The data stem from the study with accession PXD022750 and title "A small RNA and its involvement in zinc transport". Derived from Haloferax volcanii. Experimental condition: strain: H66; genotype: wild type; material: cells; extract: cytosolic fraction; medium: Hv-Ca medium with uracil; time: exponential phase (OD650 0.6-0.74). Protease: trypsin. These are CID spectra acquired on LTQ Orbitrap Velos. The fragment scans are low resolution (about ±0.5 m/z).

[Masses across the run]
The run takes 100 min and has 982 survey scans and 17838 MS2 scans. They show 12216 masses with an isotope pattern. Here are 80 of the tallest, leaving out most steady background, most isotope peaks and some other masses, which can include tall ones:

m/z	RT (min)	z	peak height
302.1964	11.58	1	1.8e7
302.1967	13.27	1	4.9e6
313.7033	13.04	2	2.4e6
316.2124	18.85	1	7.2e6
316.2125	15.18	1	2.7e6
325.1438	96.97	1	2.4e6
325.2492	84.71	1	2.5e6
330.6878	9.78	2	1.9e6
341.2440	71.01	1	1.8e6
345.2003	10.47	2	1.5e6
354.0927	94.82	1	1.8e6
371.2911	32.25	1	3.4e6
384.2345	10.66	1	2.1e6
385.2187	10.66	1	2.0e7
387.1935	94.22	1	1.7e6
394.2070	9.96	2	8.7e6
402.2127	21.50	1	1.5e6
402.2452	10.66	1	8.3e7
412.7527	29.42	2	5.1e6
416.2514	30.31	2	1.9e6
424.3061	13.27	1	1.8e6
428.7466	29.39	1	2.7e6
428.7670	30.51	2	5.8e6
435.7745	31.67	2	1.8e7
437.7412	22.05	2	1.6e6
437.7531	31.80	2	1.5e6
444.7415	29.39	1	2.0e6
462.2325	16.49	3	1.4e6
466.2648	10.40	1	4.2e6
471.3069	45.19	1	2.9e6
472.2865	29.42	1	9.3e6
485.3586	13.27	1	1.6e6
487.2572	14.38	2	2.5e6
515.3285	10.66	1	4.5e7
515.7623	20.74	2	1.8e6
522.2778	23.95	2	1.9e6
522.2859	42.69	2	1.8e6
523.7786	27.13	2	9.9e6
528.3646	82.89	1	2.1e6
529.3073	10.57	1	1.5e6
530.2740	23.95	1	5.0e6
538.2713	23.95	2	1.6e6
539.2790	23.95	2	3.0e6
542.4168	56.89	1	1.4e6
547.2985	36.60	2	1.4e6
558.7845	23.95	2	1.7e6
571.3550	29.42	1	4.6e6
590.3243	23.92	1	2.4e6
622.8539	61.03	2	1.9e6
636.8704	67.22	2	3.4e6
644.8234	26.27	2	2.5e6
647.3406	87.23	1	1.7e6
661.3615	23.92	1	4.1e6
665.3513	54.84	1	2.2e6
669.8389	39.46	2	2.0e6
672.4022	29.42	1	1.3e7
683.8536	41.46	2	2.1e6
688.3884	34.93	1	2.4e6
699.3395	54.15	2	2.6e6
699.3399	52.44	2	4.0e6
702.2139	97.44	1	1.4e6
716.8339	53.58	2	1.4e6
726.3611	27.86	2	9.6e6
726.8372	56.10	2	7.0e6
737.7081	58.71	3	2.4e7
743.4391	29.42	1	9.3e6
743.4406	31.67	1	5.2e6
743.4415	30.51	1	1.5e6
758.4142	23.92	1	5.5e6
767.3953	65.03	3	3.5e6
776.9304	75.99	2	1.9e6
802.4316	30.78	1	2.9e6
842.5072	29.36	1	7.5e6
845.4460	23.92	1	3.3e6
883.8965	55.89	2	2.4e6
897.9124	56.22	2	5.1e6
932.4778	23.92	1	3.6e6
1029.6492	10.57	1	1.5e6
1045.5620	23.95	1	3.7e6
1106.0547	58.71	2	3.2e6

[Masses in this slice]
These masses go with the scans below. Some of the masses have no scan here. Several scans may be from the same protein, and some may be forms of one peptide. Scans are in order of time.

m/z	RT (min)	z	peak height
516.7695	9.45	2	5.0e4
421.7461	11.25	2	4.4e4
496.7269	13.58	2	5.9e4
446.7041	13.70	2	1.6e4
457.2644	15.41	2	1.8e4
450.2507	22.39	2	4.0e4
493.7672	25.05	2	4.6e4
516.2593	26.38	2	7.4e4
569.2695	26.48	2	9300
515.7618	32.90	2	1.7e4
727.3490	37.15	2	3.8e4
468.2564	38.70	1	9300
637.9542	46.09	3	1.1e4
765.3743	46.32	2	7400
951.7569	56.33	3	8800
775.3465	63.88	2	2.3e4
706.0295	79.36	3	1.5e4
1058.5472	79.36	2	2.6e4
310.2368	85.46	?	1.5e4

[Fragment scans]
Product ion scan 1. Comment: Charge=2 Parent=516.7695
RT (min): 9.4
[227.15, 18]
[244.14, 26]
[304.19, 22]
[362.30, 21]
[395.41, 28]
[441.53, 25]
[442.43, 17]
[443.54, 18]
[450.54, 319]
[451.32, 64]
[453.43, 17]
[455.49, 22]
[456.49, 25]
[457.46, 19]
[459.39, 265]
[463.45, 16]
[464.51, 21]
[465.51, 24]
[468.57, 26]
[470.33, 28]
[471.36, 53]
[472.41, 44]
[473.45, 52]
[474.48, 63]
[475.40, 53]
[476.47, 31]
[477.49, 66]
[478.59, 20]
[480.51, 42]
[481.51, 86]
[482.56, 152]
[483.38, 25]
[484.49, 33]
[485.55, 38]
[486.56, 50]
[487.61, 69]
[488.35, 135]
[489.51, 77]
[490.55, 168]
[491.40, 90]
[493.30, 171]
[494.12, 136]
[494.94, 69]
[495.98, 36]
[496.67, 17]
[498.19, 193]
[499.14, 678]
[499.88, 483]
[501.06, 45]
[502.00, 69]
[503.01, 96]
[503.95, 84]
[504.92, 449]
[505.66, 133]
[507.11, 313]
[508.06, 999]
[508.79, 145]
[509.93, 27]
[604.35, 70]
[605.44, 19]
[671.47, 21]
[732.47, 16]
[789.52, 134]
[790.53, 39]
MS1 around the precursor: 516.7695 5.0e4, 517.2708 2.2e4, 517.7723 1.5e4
Labelled peaks: y3 362.30, y5 604.35, y7 789.52, y8^2 459.39, b2 244.14, b6 671.47, prec-H2O^2 508.06, y5 iso1 605.44, y7 iso1 790.53
Putative peptide: DQGKEINTK, 0.99
Protein: Large ribosomal subunit protein uL4 (rpl4, A0A8T5C0P7)

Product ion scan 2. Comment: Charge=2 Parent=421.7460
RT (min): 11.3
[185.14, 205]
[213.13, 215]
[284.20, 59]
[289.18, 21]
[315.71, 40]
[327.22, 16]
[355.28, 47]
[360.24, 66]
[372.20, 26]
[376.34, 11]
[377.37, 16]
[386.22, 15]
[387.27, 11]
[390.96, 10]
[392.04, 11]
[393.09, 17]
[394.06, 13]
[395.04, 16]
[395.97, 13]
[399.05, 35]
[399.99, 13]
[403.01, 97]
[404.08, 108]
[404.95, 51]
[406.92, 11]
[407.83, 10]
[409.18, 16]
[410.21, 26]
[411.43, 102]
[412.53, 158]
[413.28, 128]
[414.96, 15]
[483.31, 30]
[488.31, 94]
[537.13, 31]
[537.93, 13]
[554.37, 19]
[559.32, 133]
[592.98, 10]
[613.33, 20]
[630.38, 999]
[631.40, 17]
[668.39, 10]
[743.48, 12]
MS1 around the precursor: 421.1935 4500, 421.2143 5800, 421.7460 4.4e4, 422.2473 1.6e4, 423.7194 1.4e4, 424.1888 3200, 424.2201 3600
Labelled peaks: y2 289.18, y3 360.24, y4 488.31, y5 559.32, y6 630.38, y6^2 315.71, y7^2 372.20, b2 213.13, b3 284.20, b4 355.28, b5 483.31, y6-NH3 613.33, a2 185.14, prec-H2O^2 412.53, y6 iso1 631.40
Putative peptide: VIAAQANR, 0.99
Protein: Large ribosomal subunit protein uL4 (rpl4, A0A8T5C0P7)

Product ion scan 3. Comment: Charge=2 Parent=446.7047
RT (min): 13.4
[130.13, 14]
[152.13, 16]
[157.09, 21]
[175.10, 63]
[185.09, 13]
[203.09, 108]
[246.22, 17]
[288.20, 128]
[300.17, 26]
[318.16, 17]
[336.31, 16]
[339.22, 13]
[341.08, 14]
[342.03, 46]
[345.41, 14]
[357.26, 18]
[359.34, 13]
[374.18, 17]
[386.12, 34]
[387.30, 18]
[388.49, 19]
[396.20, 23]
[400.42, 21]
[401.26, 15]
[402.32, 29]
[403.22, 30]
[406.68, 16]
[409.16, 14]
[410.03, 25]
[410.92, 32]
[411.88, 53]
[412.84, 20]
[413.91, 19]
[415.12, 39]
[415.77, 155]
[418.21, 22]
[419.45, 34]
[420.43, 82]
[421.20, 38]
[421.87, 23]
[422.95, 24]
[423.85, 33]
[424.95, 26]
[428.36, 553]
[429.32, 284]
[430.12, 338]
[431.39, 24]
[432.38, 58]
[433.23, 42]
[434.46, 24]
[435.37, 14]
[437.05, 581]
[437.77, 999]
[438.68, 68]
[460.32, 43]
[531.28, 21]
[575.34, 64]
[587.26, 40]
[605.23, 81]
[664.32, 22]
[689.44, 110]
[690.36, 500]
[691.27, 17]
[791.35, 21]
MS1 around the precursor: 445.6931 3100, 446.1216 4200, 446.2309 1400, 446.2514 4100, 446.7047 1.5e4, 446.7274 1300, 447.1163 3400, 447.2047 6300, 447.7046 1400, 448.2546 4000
Labelled peaks: y2 288.20, y3 403.22, y4 460.32, y5 575.34, y6 690.36, y7 791.35, y7^2 396.20, b2 203.09, b4 433.23, b6 605.23, y1-H2O 157.09, b3-H2O 300.17, b4-H2O 415.12, b6-H2O 587.26, prec-H2O^2 437.77, y6 iso1 691.27
Putative peptide: TTDDGDLR, 0.98
Protein: Enoyl-CoA hydratase/isomerase family protein (JK351_12750, A0A8T5C2G3)

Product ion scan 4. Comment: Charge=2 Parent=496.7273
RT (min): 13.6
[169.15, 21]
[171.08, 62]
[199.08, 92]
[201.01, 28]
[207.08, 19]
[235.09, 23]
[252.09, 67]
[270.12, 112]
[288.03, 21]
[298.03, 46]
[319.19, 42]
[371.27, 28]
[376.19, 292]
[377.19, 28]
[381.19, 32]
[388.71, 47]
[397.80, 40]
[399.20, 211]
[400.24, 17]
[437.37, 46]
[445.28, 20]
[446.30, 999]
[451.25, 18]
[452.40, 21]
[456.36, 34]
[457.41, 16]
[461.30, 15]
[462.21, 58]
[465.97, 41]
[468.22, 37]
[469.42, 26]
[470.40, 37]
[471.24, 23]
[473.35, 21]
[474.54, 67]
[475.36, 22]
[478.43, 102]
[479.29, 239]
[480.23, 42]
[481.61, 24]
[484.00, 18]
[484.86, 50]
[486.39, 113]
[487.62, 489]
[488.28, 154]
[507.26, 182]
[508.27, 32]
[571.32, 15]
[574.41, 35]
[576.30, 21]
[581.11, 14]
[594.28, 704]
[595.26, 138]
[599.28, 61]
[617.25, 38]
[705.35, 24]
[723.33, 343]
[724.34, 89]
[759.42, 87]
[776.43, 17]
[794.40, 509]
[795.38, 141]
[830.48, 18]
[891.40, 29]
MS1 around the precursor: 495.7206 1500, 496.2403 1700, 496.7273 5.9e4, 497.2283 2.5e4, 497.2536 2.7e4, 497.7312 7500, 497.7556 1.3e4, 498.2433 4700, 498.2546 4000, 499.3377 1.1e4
Labelled peaks: y3 319.19, y4 376.19, y5 507.26, y6 594.28, y7 723.33, y8 794.40, y8^2 397.80, y9 891.40, y9^2 446.30, b2 199.08, b3 270.12, b4 399.20, b5 486.39, b6 617.25, y6-H2O 576.30, y7-H2O 705.35, b3-H2O 252.09, b4-H2O 381.19, b5-H2O 468.22, b6-H2O 599.28, a2 171.08, a4 371.27, prec-H2O^2 487.62, y4 iso1 377.19, b4 iso1 400.24, y5 iso1 508.27, y6 iso1 595.26, y7 iso1 724.34, y8 iso1 795.38
Putative peptide: TPAESMGSGR, 0.99
Protein: Large ribosomal subunit protein uL4 (rpl4, A0A8T5C0P7)

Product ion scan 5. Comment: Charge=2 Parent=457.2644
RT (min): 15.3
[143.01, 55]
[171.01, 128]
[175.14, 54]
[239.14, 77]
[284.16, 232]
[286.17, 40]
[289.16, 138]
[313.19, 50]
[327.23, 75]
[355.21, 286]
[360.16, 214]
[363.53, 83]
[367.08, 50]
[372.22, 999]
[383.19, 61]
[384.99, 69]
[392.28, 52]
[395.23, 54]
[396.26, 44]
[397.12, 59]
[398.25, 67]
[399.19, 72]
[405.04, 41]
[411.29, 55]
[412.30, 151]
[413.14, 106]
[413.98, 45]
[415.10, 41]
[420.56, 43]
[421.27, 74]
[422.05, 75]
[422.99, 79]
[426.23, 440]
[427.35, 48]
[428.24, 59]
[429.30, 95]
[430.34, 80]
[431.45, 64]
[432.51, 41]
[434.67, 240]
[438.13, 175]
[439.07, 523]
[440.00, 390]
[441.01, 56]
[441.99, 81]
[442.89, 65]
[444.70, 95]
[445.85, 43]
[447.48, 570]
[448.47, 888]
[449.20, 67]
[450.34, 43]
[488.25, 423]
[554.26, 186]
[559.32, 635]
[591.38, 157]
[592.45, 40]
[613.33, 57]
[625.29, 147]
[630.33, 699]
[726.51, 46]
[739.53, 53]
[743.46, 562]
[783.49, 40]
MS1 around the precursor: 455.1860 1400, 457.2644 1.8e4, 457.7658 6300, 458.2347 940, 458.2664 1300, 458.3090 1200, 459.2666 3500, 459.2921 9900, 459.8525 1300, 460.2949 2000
Relative to scan 2, this peptide measures about 71.04 Da heavier. The peaks in common include that scan's y2, y3, y4, y5, y6 and y7^2. Moved by the same mass: that scan's b2 to 284.16 (b3 here), b3 to 355.21 (b4 here), b4 to 426.23 (b5 here), b5 to 554.26 (b6 here).
Labelled peaks: y1 175.14, y2 289.16, y3 360.16, y4 488.25, y5 559.32, y6 630.33, y7 743.46, y7^2 372.22, b2 171.01, b3 284.16, b4 355.21, b5 426.23, b6 554.26, b7 625.29, b8 739.53, y6-NH3 613.33, a2 143.01, a4 327.23, a5 398.25, prec-H2O^2 448.47, b5 iso1 427.35
Putative peptide: AVIAAQANR, 0.99
Protein: Large ribosomal subunit protein uL4 (rpl4, A0A8T5C0P7)

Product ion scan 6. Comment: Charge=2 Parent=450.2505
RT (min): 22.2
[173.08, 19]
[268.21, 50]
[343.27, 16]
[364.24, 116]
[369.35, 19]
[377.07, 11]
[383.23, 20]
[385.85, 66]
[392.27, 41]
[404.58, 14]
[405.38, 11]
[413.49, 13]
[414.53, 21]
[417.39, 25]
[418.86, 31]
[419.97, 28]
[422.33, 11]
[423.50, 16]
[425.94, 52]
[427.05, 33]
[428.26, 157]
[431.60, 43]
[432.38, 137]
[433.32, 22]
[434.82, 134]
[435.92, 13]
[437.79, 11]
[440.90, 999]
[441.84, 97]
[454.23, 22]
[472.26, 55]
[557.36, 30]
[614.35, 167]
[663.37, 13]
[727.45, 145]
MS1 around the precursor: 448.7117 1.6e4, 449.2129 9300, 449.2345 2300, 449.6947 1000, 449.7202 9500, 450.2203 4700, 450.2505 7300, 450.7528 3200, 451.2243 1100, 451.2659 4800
Labelled peaks: y4 428.26, y5 557.36, y6 614.35, y7 727.45, y7^2 364.24, b5 472.26, b3-H2O 268.21, b5-H2O 454.23, prec-H2O^2 440.90
Putative peptide: ATLGEPGVR, 0.99
Protein: Enoyl-CoA hydratase/isomerase family protein (JK351_12750, A0A8T5C2G3)

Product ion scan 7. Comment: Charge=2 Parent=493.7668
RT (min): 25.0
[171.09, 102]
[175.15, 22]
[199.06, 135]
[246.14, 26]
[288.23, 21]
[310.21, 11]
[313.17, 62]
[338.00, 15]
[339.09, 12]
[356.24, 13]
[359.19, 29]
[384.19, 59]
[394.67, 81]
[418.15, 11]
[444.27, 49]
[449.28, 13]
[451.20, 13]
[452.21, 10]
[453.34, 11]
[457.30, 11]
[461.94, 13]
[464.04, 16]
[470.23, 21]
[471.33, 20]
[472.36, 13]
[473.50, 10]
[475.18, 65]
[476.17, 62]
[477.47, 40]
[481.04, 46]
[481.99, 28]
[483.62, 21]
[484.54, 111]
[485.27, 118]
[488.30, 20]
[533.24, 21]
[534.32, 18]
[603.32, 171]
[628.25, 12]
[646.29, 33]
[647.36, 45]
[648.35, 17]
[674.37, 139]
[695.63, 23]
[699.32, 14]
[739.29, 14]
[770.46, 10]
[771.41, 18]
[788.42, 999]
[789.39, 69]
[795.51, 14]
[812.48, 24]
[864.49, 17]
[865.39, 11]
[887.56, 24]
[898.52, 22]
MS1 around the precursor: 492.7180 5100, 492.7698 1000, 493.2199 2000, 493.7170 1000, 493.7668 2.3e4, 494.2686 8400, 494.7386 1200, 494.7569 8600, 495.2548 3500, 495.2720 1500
Labelled peaks: y1 175.15, y2 288.23, y3 359.19, y5 603.32, y6 674.37, y7 788.42, y7^2 394.67, y8 887.56, y8^2 444.27, b2 199.06, b3 313.17, b4 384.19, b8 812.48, y4-H2O 470.23, a2 171.09, prec-H2O^2 484.54, y7 iso1 789.39
Putative peptide: VVNADEALR, 0.99
Protein: Enoyl-CoA hydratase/isomerase family protein (JK351_12750, A0A8T5C2G3)

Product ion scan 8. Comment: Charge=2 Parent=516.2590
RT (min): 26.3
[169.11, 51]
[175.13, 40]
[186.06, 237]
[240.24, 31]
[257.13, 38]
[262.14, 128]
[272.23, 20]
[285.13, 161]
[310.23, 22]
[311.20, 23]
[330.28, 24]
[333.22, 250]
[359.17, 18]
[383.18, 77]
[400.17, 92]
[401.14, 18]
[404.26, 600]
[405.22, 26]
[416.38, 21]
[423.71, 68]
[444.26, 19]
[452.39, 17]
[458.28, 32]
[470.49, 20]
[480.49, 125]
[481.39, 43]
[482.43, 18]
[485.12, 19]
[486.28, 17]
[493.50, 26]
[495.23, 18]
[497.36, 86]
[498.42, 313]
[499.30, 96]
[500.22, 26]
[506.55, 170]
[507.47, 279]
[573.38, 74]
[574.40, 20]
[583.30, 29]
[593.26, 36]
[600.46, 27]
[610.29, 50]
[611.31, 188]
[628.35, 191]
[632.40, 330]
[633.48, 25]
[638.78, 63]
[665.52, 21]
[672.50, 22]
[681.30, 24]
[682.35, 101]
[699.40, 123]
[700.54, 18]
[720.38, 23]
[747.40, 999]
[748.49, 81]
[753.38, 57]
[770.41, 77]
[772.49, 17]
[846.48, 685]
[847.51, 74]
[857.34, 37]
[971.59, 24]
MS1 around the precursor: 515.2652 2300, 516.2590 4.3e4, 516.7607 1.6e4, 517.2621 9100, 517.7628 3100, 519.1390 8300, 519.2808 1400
Labelled peaks: y1 175.13, y2 262.14, y3 333.22, y4 404.26, y6 632.40, y7 747.40, y8 846.48, y8^2 423.71, b2 186.06, b3 285.13, b4 400.17, b6 628.35, b7 699.40, b8 770.41, b9 857.34, b2-NH3 169.11, b4-NH3 383.18, b5-H2O 497.36, b6-H2O 610.29, b6-NH3 611.31, b7-H2O 681.30, b7-NH3 682.35, b8-NH3 753.38, a3 257.13, prec-H2O^2 507.47, b4 iso1 401.14, y4 iso1 405.22, y6 iso1 633.48, b7 iso1 700.54, y7 iso1 748.49, y8 iso1 847.51
Putative peptide: ANVDDIAASR, 0.99
Protein: Enoyl-CoA hydratase/isomerase family protein (JK351_12750, A0A8T5C2G3)

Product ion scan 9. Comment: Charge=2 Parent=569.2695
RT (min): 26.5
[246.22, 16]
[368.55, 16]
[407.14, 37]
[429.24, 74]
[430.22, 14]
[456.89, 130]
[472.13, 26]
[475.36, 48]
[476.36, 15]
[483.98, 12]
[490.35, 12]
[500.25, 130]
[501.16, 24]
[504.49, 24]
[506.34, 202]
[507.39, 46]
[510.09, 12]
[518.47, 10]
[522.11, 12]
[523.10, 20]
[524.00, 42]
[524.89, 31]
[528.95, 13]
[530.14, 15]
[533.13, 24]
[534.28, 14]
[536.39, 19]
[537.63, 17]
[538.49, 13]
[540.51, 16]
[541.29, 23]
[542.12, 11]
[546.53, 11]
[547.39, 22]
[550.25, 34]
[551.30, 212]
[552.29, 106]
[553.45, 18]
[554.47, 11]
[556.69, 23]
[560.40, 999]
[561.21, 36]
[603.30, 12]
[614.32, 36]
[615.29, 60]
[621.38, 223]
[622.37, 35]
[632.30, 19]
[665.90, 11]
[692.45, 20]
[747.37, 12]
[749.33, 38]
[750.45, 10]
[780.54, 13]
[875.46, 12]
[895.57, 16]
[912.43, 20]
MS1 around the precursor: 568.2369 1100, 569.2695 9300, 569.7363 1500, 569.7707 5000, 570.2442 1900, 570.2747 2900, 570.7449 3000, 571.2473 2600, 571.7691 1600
Labelled peaks: y4 506.34, y5 621.38, y7 749.33, y8^2 456.89, b4-NH3 429.24, b5-NH3 500.25, b6-H2O 614.32, b6-NH3 615.29, prec-H2O^2 560.40, b4-NH3 iso1 430.22, b5-NH3 iso1 501.16, y4 iso1 507.39, y5 iso1 622.37, y7 iso1 750.45
Putative peptide: QPYGADPYAR, 0.99
Protein: Large ribosomal subunit protein uL4 (rpl4, A0A8T5C0P7)

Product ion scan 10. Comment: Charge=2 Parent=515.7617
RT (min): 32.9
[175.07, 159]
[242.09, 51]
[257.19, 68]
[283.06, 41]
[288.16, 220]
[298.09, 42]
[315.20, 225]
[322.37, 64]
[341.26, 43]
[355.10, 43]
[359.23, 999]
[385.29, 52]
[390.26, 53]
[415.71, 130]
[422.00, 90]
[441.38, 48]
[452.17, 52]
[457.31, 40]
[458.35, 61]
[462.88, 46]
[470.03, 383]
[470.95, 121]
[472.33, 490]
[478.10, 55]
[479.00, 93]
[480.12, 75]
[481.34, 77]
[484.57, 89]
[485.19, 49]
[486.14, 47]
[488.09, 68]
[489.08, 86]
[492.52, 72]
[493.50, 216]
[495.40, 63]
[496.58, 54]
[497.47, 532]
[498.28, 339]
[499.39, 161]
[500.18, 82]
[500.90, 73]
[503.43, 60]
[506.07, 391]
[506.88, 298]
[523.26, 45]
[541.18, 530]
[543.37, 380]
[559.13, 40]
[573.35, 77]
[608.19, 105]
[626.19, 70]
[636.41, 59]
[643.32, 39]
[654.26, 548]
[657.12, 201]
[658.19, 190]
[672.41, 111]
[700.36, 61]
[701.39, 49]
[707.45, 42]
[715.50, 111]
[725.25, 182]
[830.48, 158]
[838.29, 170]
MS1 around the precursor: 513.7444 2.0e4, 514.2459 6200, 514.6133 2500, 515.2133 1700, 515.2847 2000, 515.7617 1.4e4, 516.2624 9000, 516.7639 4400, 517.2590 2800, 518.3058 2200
Labelled peaks: y1 175.07, y3 359.23, y4 472.33, y5 543.37, y7 715.50, y8 830.48, y8^2 415.71, b5 488.09, b6 559.13, b7 672.41, y3-H2O 341.26, b3-H2O 298.09, b4-H2O 355.10, b6-H2O 541.18, b7-H2O 654.26, b8-H2O 725.25, y2 or a3 288.16
Putative peptide: EADGDAIALR, 0.99
Protein: GNAT family N-acetyltransferase (FQA18_02080, A0A558GER0)

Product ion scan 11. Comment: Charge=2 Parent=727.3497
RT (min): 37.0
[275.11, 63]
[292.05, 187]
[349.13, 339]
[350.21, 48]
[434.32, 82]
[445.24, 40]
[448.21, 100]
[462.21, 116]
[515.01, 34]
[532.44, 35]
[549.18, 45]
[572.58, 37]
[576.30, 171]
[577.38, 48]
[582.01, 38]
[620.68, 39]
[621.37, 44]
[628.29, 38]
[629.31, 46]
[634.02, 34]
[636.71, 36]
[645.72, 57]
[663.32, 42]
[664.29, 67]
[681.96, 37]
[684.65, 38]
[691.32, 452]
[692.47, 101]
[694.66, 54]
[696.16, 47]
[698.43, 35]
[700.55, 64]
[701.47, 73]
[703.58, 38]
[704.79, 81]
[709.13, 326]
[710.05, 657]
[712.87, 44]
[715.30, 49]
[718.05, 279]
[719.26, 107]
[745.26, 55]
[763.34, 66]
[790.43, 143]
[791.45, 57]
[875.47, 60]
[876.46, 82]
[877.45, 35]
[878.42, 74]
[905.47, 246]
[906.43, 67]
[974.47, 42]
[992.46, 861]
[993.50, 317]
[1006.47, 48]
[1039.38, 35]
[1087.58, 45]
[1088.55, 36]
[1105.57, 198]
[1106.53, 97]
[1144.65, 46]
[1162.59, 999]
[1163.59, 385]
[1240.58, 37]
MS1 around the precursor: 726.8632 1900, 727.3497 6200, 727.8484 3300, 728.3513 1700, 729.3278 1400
Labelled peaks: y4 448.21, y5 576.30, y6 691.32, y7 790.43, y8 905.47, y9 992.46, y10 1105.57, y11 1162.59, b2 292.05, b4 462.21, b5 549.18, b6 664.29, b7 763.34, b8 878.42, b9 1006.47, y9-H2O 974.47, b2-NH3 275.11, b4-NH3 445.24, b7-H2O 745.26, a4 434.32, y3 or b3 349.13, prec-H2O^2 718.05, y5 iso1 577.38, y6 iso1 692.47, y7 iso1 791.45, y8 iso1 906.43, y9 iso1 993.50, y10 iso1 1106.53, y11 iso1 1163.59
Putative peptide: YQGLSDVDQVSSR, 0.99
Protein: Uncharacterized protein (FQA18_14170, A0A6C0UY48)

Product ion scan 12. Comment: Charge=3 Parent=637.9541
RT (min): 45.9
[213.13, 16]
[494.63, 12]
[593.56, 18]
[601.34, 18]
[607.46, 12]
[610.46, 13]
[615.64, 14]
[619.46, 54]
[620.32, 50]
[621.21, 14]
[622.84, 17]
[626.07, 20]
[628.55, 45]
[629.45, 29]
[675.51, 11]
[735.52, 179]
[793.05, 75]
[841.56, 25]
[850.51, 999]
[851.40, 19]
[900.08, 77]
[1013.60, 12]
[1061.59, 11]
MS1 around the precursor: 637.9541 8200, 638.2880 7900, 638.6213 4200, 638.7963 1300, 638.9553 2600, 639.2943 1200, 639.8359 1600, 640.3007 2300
Labelled peaks: y14^2 735.52, y15^2 793.05, y16^2 850.51, y17^2 900.08
Putative peptide: IVDDPGEVAASMADNDHR, 0.90
Protein: Enoyl-CoA hydratase/isomerase family protein (JK351_12750, A0A8T5C2G3)

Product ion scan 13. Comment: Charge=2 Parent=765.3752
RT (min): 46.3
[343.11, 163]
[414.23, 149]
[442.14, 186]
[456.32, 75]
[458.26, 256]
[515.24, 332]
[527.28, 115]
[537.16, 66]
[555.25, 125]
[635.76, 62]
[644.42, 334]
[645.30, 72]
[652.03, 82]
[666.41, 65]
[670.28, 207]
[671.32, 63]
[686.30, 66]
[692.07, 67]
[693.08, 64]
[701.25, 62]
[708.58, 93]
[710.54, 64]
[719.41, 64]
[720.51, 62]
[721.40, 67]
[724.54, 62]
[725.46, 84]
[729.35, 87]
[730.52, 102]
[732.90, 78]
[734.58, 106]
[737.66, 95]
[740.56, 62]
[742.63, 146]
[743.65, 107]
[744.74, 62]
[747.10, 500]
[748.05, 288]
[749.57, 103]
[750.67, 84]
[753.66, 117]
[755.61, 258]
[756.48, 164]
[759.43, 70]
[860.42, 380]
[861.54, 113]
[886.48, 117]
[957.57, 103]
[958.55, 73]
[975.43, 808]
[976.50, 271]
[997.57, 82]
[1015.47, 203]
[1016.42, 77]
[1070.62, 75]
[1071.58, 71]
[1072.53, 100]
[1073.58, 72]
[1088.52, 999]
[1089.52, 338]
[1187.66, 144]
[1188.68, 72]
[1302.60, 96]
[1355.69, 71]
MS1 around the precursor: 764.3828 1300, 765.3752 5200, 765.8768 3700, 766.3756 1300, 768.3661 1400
Labelled peaks: y4 458.26, y5 515.24, y6 644.42, y7 759.43, y8 860.42, y9 975.43, y10 1088.52, y11 1187.66, y12 1302.60, y12^2 652.03, y13^2 701.25, b4 343.11, b5 442.14, b6 555.25, b7 670.28, b9 886.48, b10 1015.47, b11 1072.53, b14 1355.69, y10-H2O 1070.62, b6-H2O 537.16, a5 414.23, a6 527.28, y6 iso1 645.30, b7 iso1 671.32, y8 iso1 861.54, y9 iso1 976.50, b10 iso1 1016.42, b11 iso1 1073.58, y10 iso1 1089.52, y11 iso1 1188.68
Putative peptide: AGVDVLDTDEGPSVR, 0.99
Protein: VOC family protein (JK351_18095, A0A8T5C5C5)

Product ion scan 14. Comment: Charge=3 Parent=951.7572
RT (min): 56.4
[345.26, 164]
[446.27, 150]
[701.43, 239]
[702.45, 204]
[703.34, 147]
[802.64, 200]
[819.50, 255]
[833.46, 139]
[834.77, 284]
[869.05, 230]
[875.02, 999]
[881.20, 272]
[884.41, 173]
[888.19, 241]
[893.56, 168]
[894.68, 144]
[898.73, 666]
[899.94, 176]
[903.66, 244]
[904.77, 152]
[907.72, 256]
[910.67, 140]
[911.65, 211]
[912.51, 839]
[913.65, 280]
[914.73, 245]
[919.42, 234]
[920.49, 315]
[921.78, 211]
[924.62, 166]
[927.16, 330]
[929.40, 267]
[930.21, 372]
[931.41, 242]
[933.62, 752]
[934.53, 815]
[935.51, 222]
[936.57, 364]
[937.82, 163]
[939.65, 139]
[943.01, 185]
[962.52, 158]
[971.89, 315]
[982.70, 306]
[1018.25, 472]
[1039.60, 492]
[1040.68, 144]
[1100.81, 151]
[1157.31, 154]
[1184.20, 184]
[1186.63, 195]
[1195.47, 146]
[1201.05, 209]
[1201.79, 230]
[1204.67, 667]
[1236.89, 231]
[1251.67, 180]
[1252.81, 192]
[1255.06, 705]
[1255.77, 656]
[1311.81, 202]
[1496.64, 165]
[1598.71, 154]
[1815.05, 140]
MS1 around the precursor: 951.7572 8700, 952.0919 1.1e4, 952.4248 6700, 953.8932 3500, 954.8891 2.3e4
Labelled peaks: y3 345.26, y4 446.27, y7 819.50, y8 982.70, y9 1039.60, y10 1186.63, y17^2 971.89, y23^2 1236.89, b11 912.51, b14 1251.67, b18^2 834.77, b19 1815.05, b20^2 936.57, b21^2 1018.25, b24^2 1204.67, b25^2 1255.06, y17-H2O^2 962.52, y22-H2O^2 1184.20, y25-H2O^2 1311.81, b11 iso1 913.65, y9 iso1 1040.68
Putative peptide: AAAPASAGDAEPELTAEDFGYDEETPTK, 0.90
Protein: GNAT family N-acetyltransferase (FQA18_02080, A0A558GER0)

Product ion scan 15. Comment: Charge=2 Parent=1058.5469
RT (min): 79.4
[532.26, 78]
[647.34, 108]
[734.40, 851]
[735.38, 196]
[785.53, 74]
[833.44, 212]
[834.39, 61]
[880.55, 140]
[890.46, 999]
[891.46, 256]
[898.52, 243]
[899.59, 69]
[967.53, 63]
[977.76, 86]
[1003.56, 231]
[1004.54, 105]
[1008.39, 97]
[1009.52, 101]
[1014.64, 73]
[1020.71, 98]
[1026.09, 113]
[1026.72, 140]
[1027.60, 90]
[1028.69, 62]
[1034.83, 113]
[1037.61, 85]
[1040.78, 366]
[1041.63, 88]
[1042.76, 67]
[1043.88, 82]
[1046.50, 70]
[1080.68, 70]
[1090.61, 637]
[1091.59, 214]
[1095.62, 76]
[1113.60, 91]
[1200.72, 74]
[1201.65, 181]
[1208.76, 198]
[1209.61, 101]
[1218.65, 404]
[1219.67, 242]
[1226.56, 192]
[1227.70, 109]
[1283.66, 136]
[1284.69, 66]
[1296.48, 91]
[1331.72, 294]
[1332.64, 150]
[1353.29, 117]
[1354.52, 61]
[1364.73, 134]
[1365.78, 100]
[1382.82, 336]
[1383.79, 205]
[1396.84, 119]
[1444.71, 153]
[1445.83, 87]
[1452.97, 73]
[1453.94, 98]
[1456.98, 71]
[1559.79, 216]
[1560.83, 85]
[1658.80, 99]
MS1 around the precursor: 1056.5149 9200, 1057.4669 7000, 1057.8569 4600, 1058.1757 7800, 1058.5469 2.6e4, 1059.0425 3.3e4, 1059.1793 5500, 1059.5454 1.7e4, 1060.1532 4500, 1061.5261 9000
Labelled peaks: y4 532.26, y5 647.34, y6 734.40, y7 833.44, y8 890.46, y9 1003.56, y10 1090.61, y11 1218.65, y12 1331.72, y13 1444.71, y14 1559.79, y15 1658.80, b7 785.53, b8 898.52, b9 1026.72, b10 1113.60, b11 1226.56, b12 1283.66, b13 1382.82, y11-H2O 1200.72, y11-NH3 1201.65, b8-H2O 880.55, b9-NH3 1009.52, b10-H2O 1095.62, b11-H2O 1208.76, b13-H2O 1364.73, y6 iso1 735.38, y7 iso1 834.39, y8 iso1 891.46, b8 iso1 899.59, y9 iso1 1004.54, b9 iso1 1027.60, y10 iso1 1091.59, b11-H2O iso1 1209.61, y11 iso1 1219.67, b11 iso1 1227.70, b12 iso1 1284.69, y12 iso1 1332.64, b13 iso1 1383.79, y13 iso1 1445.83, y14 iso1 1560.83
Putative peptide: TQEVVDLLQSLGVSDDIER, 0.99
Protein: Large ribosomal subunit protein uL4 (rpl4, A0A8T5C0P7)

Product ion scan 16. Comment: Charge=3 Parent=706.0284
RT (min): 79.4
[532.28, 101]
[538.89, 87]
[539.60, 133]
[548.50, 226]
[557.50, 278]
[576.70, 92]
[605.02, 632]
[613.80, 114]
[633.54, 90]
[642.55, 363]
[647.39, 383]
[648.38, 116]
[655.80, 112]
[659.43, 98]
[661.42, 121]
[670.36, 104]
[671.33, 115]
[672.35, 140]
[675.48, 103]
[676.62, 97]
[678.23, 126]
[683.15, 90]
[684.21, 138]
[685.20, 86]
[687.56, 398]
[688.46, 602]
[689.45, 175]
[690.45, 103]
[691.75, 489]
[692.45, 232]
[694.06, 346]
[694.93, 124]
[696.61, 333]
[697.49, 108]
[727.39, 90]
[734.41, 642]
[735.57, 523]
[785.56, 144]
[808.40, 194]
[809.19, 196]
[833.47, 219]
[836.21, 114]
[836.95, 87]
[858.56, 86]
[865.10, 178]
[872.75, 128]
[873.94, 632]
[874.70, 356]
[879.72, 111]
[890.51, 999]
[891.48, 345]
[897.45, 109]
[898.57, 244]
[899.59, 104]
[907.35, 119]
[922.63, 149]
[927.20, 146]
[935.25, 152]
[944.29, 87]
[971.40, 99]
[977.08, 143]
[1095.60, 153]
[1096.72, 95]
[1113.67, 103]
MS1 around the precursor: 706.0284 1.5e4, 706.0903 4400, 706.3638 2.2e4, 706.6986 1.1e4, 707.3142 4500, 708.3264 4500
Same neutral mass as scan 15, at another charge and at about the same time. Recurring here: scan 15's b7, b8, b10, y4, y5, y6, y7 and y8.
Labelled peaks: y4 532.28, y5 647.39, y6 734.41, y7 833.47, y8 890.51, y16^2 879.72, y17^2 944.29, b6 672.35, b7 785.56, b8 898.57, b10 1113.67, b12^2 642.55, b13^2 691.75, b10-H2O 1095.60, b11-H2O^2 605.02, b10^2 or b5 557.50, y5 iso1 648.38, y8 iso1 891.48, b8 iso1 899.59, b10-H2O iso1 1096.72
Putative peptide: TQEVVDLLQSLGVSDDIER, 0.99
Protein: Large ribosomal subunit protein uL4 (rpl4, A0A8T5C0P7)

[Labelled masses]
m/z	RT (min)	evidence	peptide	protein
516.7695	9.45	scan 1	DQGKEINTK	rpl4
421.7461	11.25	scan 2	VIAAQANR	rpl4
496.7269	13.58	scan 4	TPAESMGSGR	rpl4
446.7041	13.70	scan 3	TTDDGDLR	Enoyl-CoA hydratase/isomerase family protein (A0A8T5C2G3)
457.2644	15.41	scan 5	AVIAAQANR	rpl4
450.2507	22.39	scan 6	ATLGEPGVR	Enoyl-CoA hydratase/isomerase family protein (A0A8T5C2G3)
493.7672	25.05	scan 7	VVNADEALR	Enoyl-CoA hydratase/isomerase family protein (A0A8T5C2G3)
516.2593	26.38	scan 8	ANVDDIAASR	Enoyl-CoA hydratase/isomerase family protein (A0A8T5C2G3)
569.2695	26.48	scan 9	QPYGADPYAR	rpl4
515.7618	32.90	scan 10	EADGDAIALR	GNAT family N-acetyltransferase (A0A558GER0)
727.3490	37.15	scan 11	YQGLSDVDQVSSR	Uncharacterized protein (A0A6C0UY48)
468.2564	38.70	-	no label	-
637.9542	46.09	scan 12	IVDDPGEVAASMADNDHR	Enoyl-CoA hydratase/isomerase family protein (A0A8T5C2G3)
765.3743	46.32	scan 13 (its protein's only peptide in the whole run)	AGVDVLDTDEGPSVR	VOC family protein (A0A8T5C5C5) (rests on one peptide)
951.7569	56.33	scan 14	AAAPASAGDAEPELTAEDFGYDEETPTK	GNAT family N-acetyltransferase (A0A558GER0)
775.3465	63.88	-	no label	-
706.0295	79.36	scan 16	TQEVVDLLQSLGVSDDIER	rpl4
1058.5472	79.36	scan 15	TQEVVDLLQSLGVSDDIER	rpl4
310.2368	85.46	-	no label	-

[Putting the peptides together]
- Scans 1, 2, 4, 5, 9, 15 and 16: 6 peptides of Large ribosomal subunit protein uL4 (rpl4, A0A8T5C0P7). These scans cover residues 34-42, 44-53, 56-65, 97-105 and 151-169 of its 248 residues.
- Scans 3, 6, 7, 8 and 12: 5 peptides of Enoyl-CoA hydratase/isomerase family protein (JK351_12750, A0A8T5C2G3). These scans cover residues 4-11, 117-125, 156-164, 171-188 and 220-229 of its 231 residues.
- Scans 10 and 14: 2 peptides of GNAT family N-acetyltransferase (FQA18_02080, A0A558GER0). These scans cover residues 132-141 and 159-186 of its 193 residues.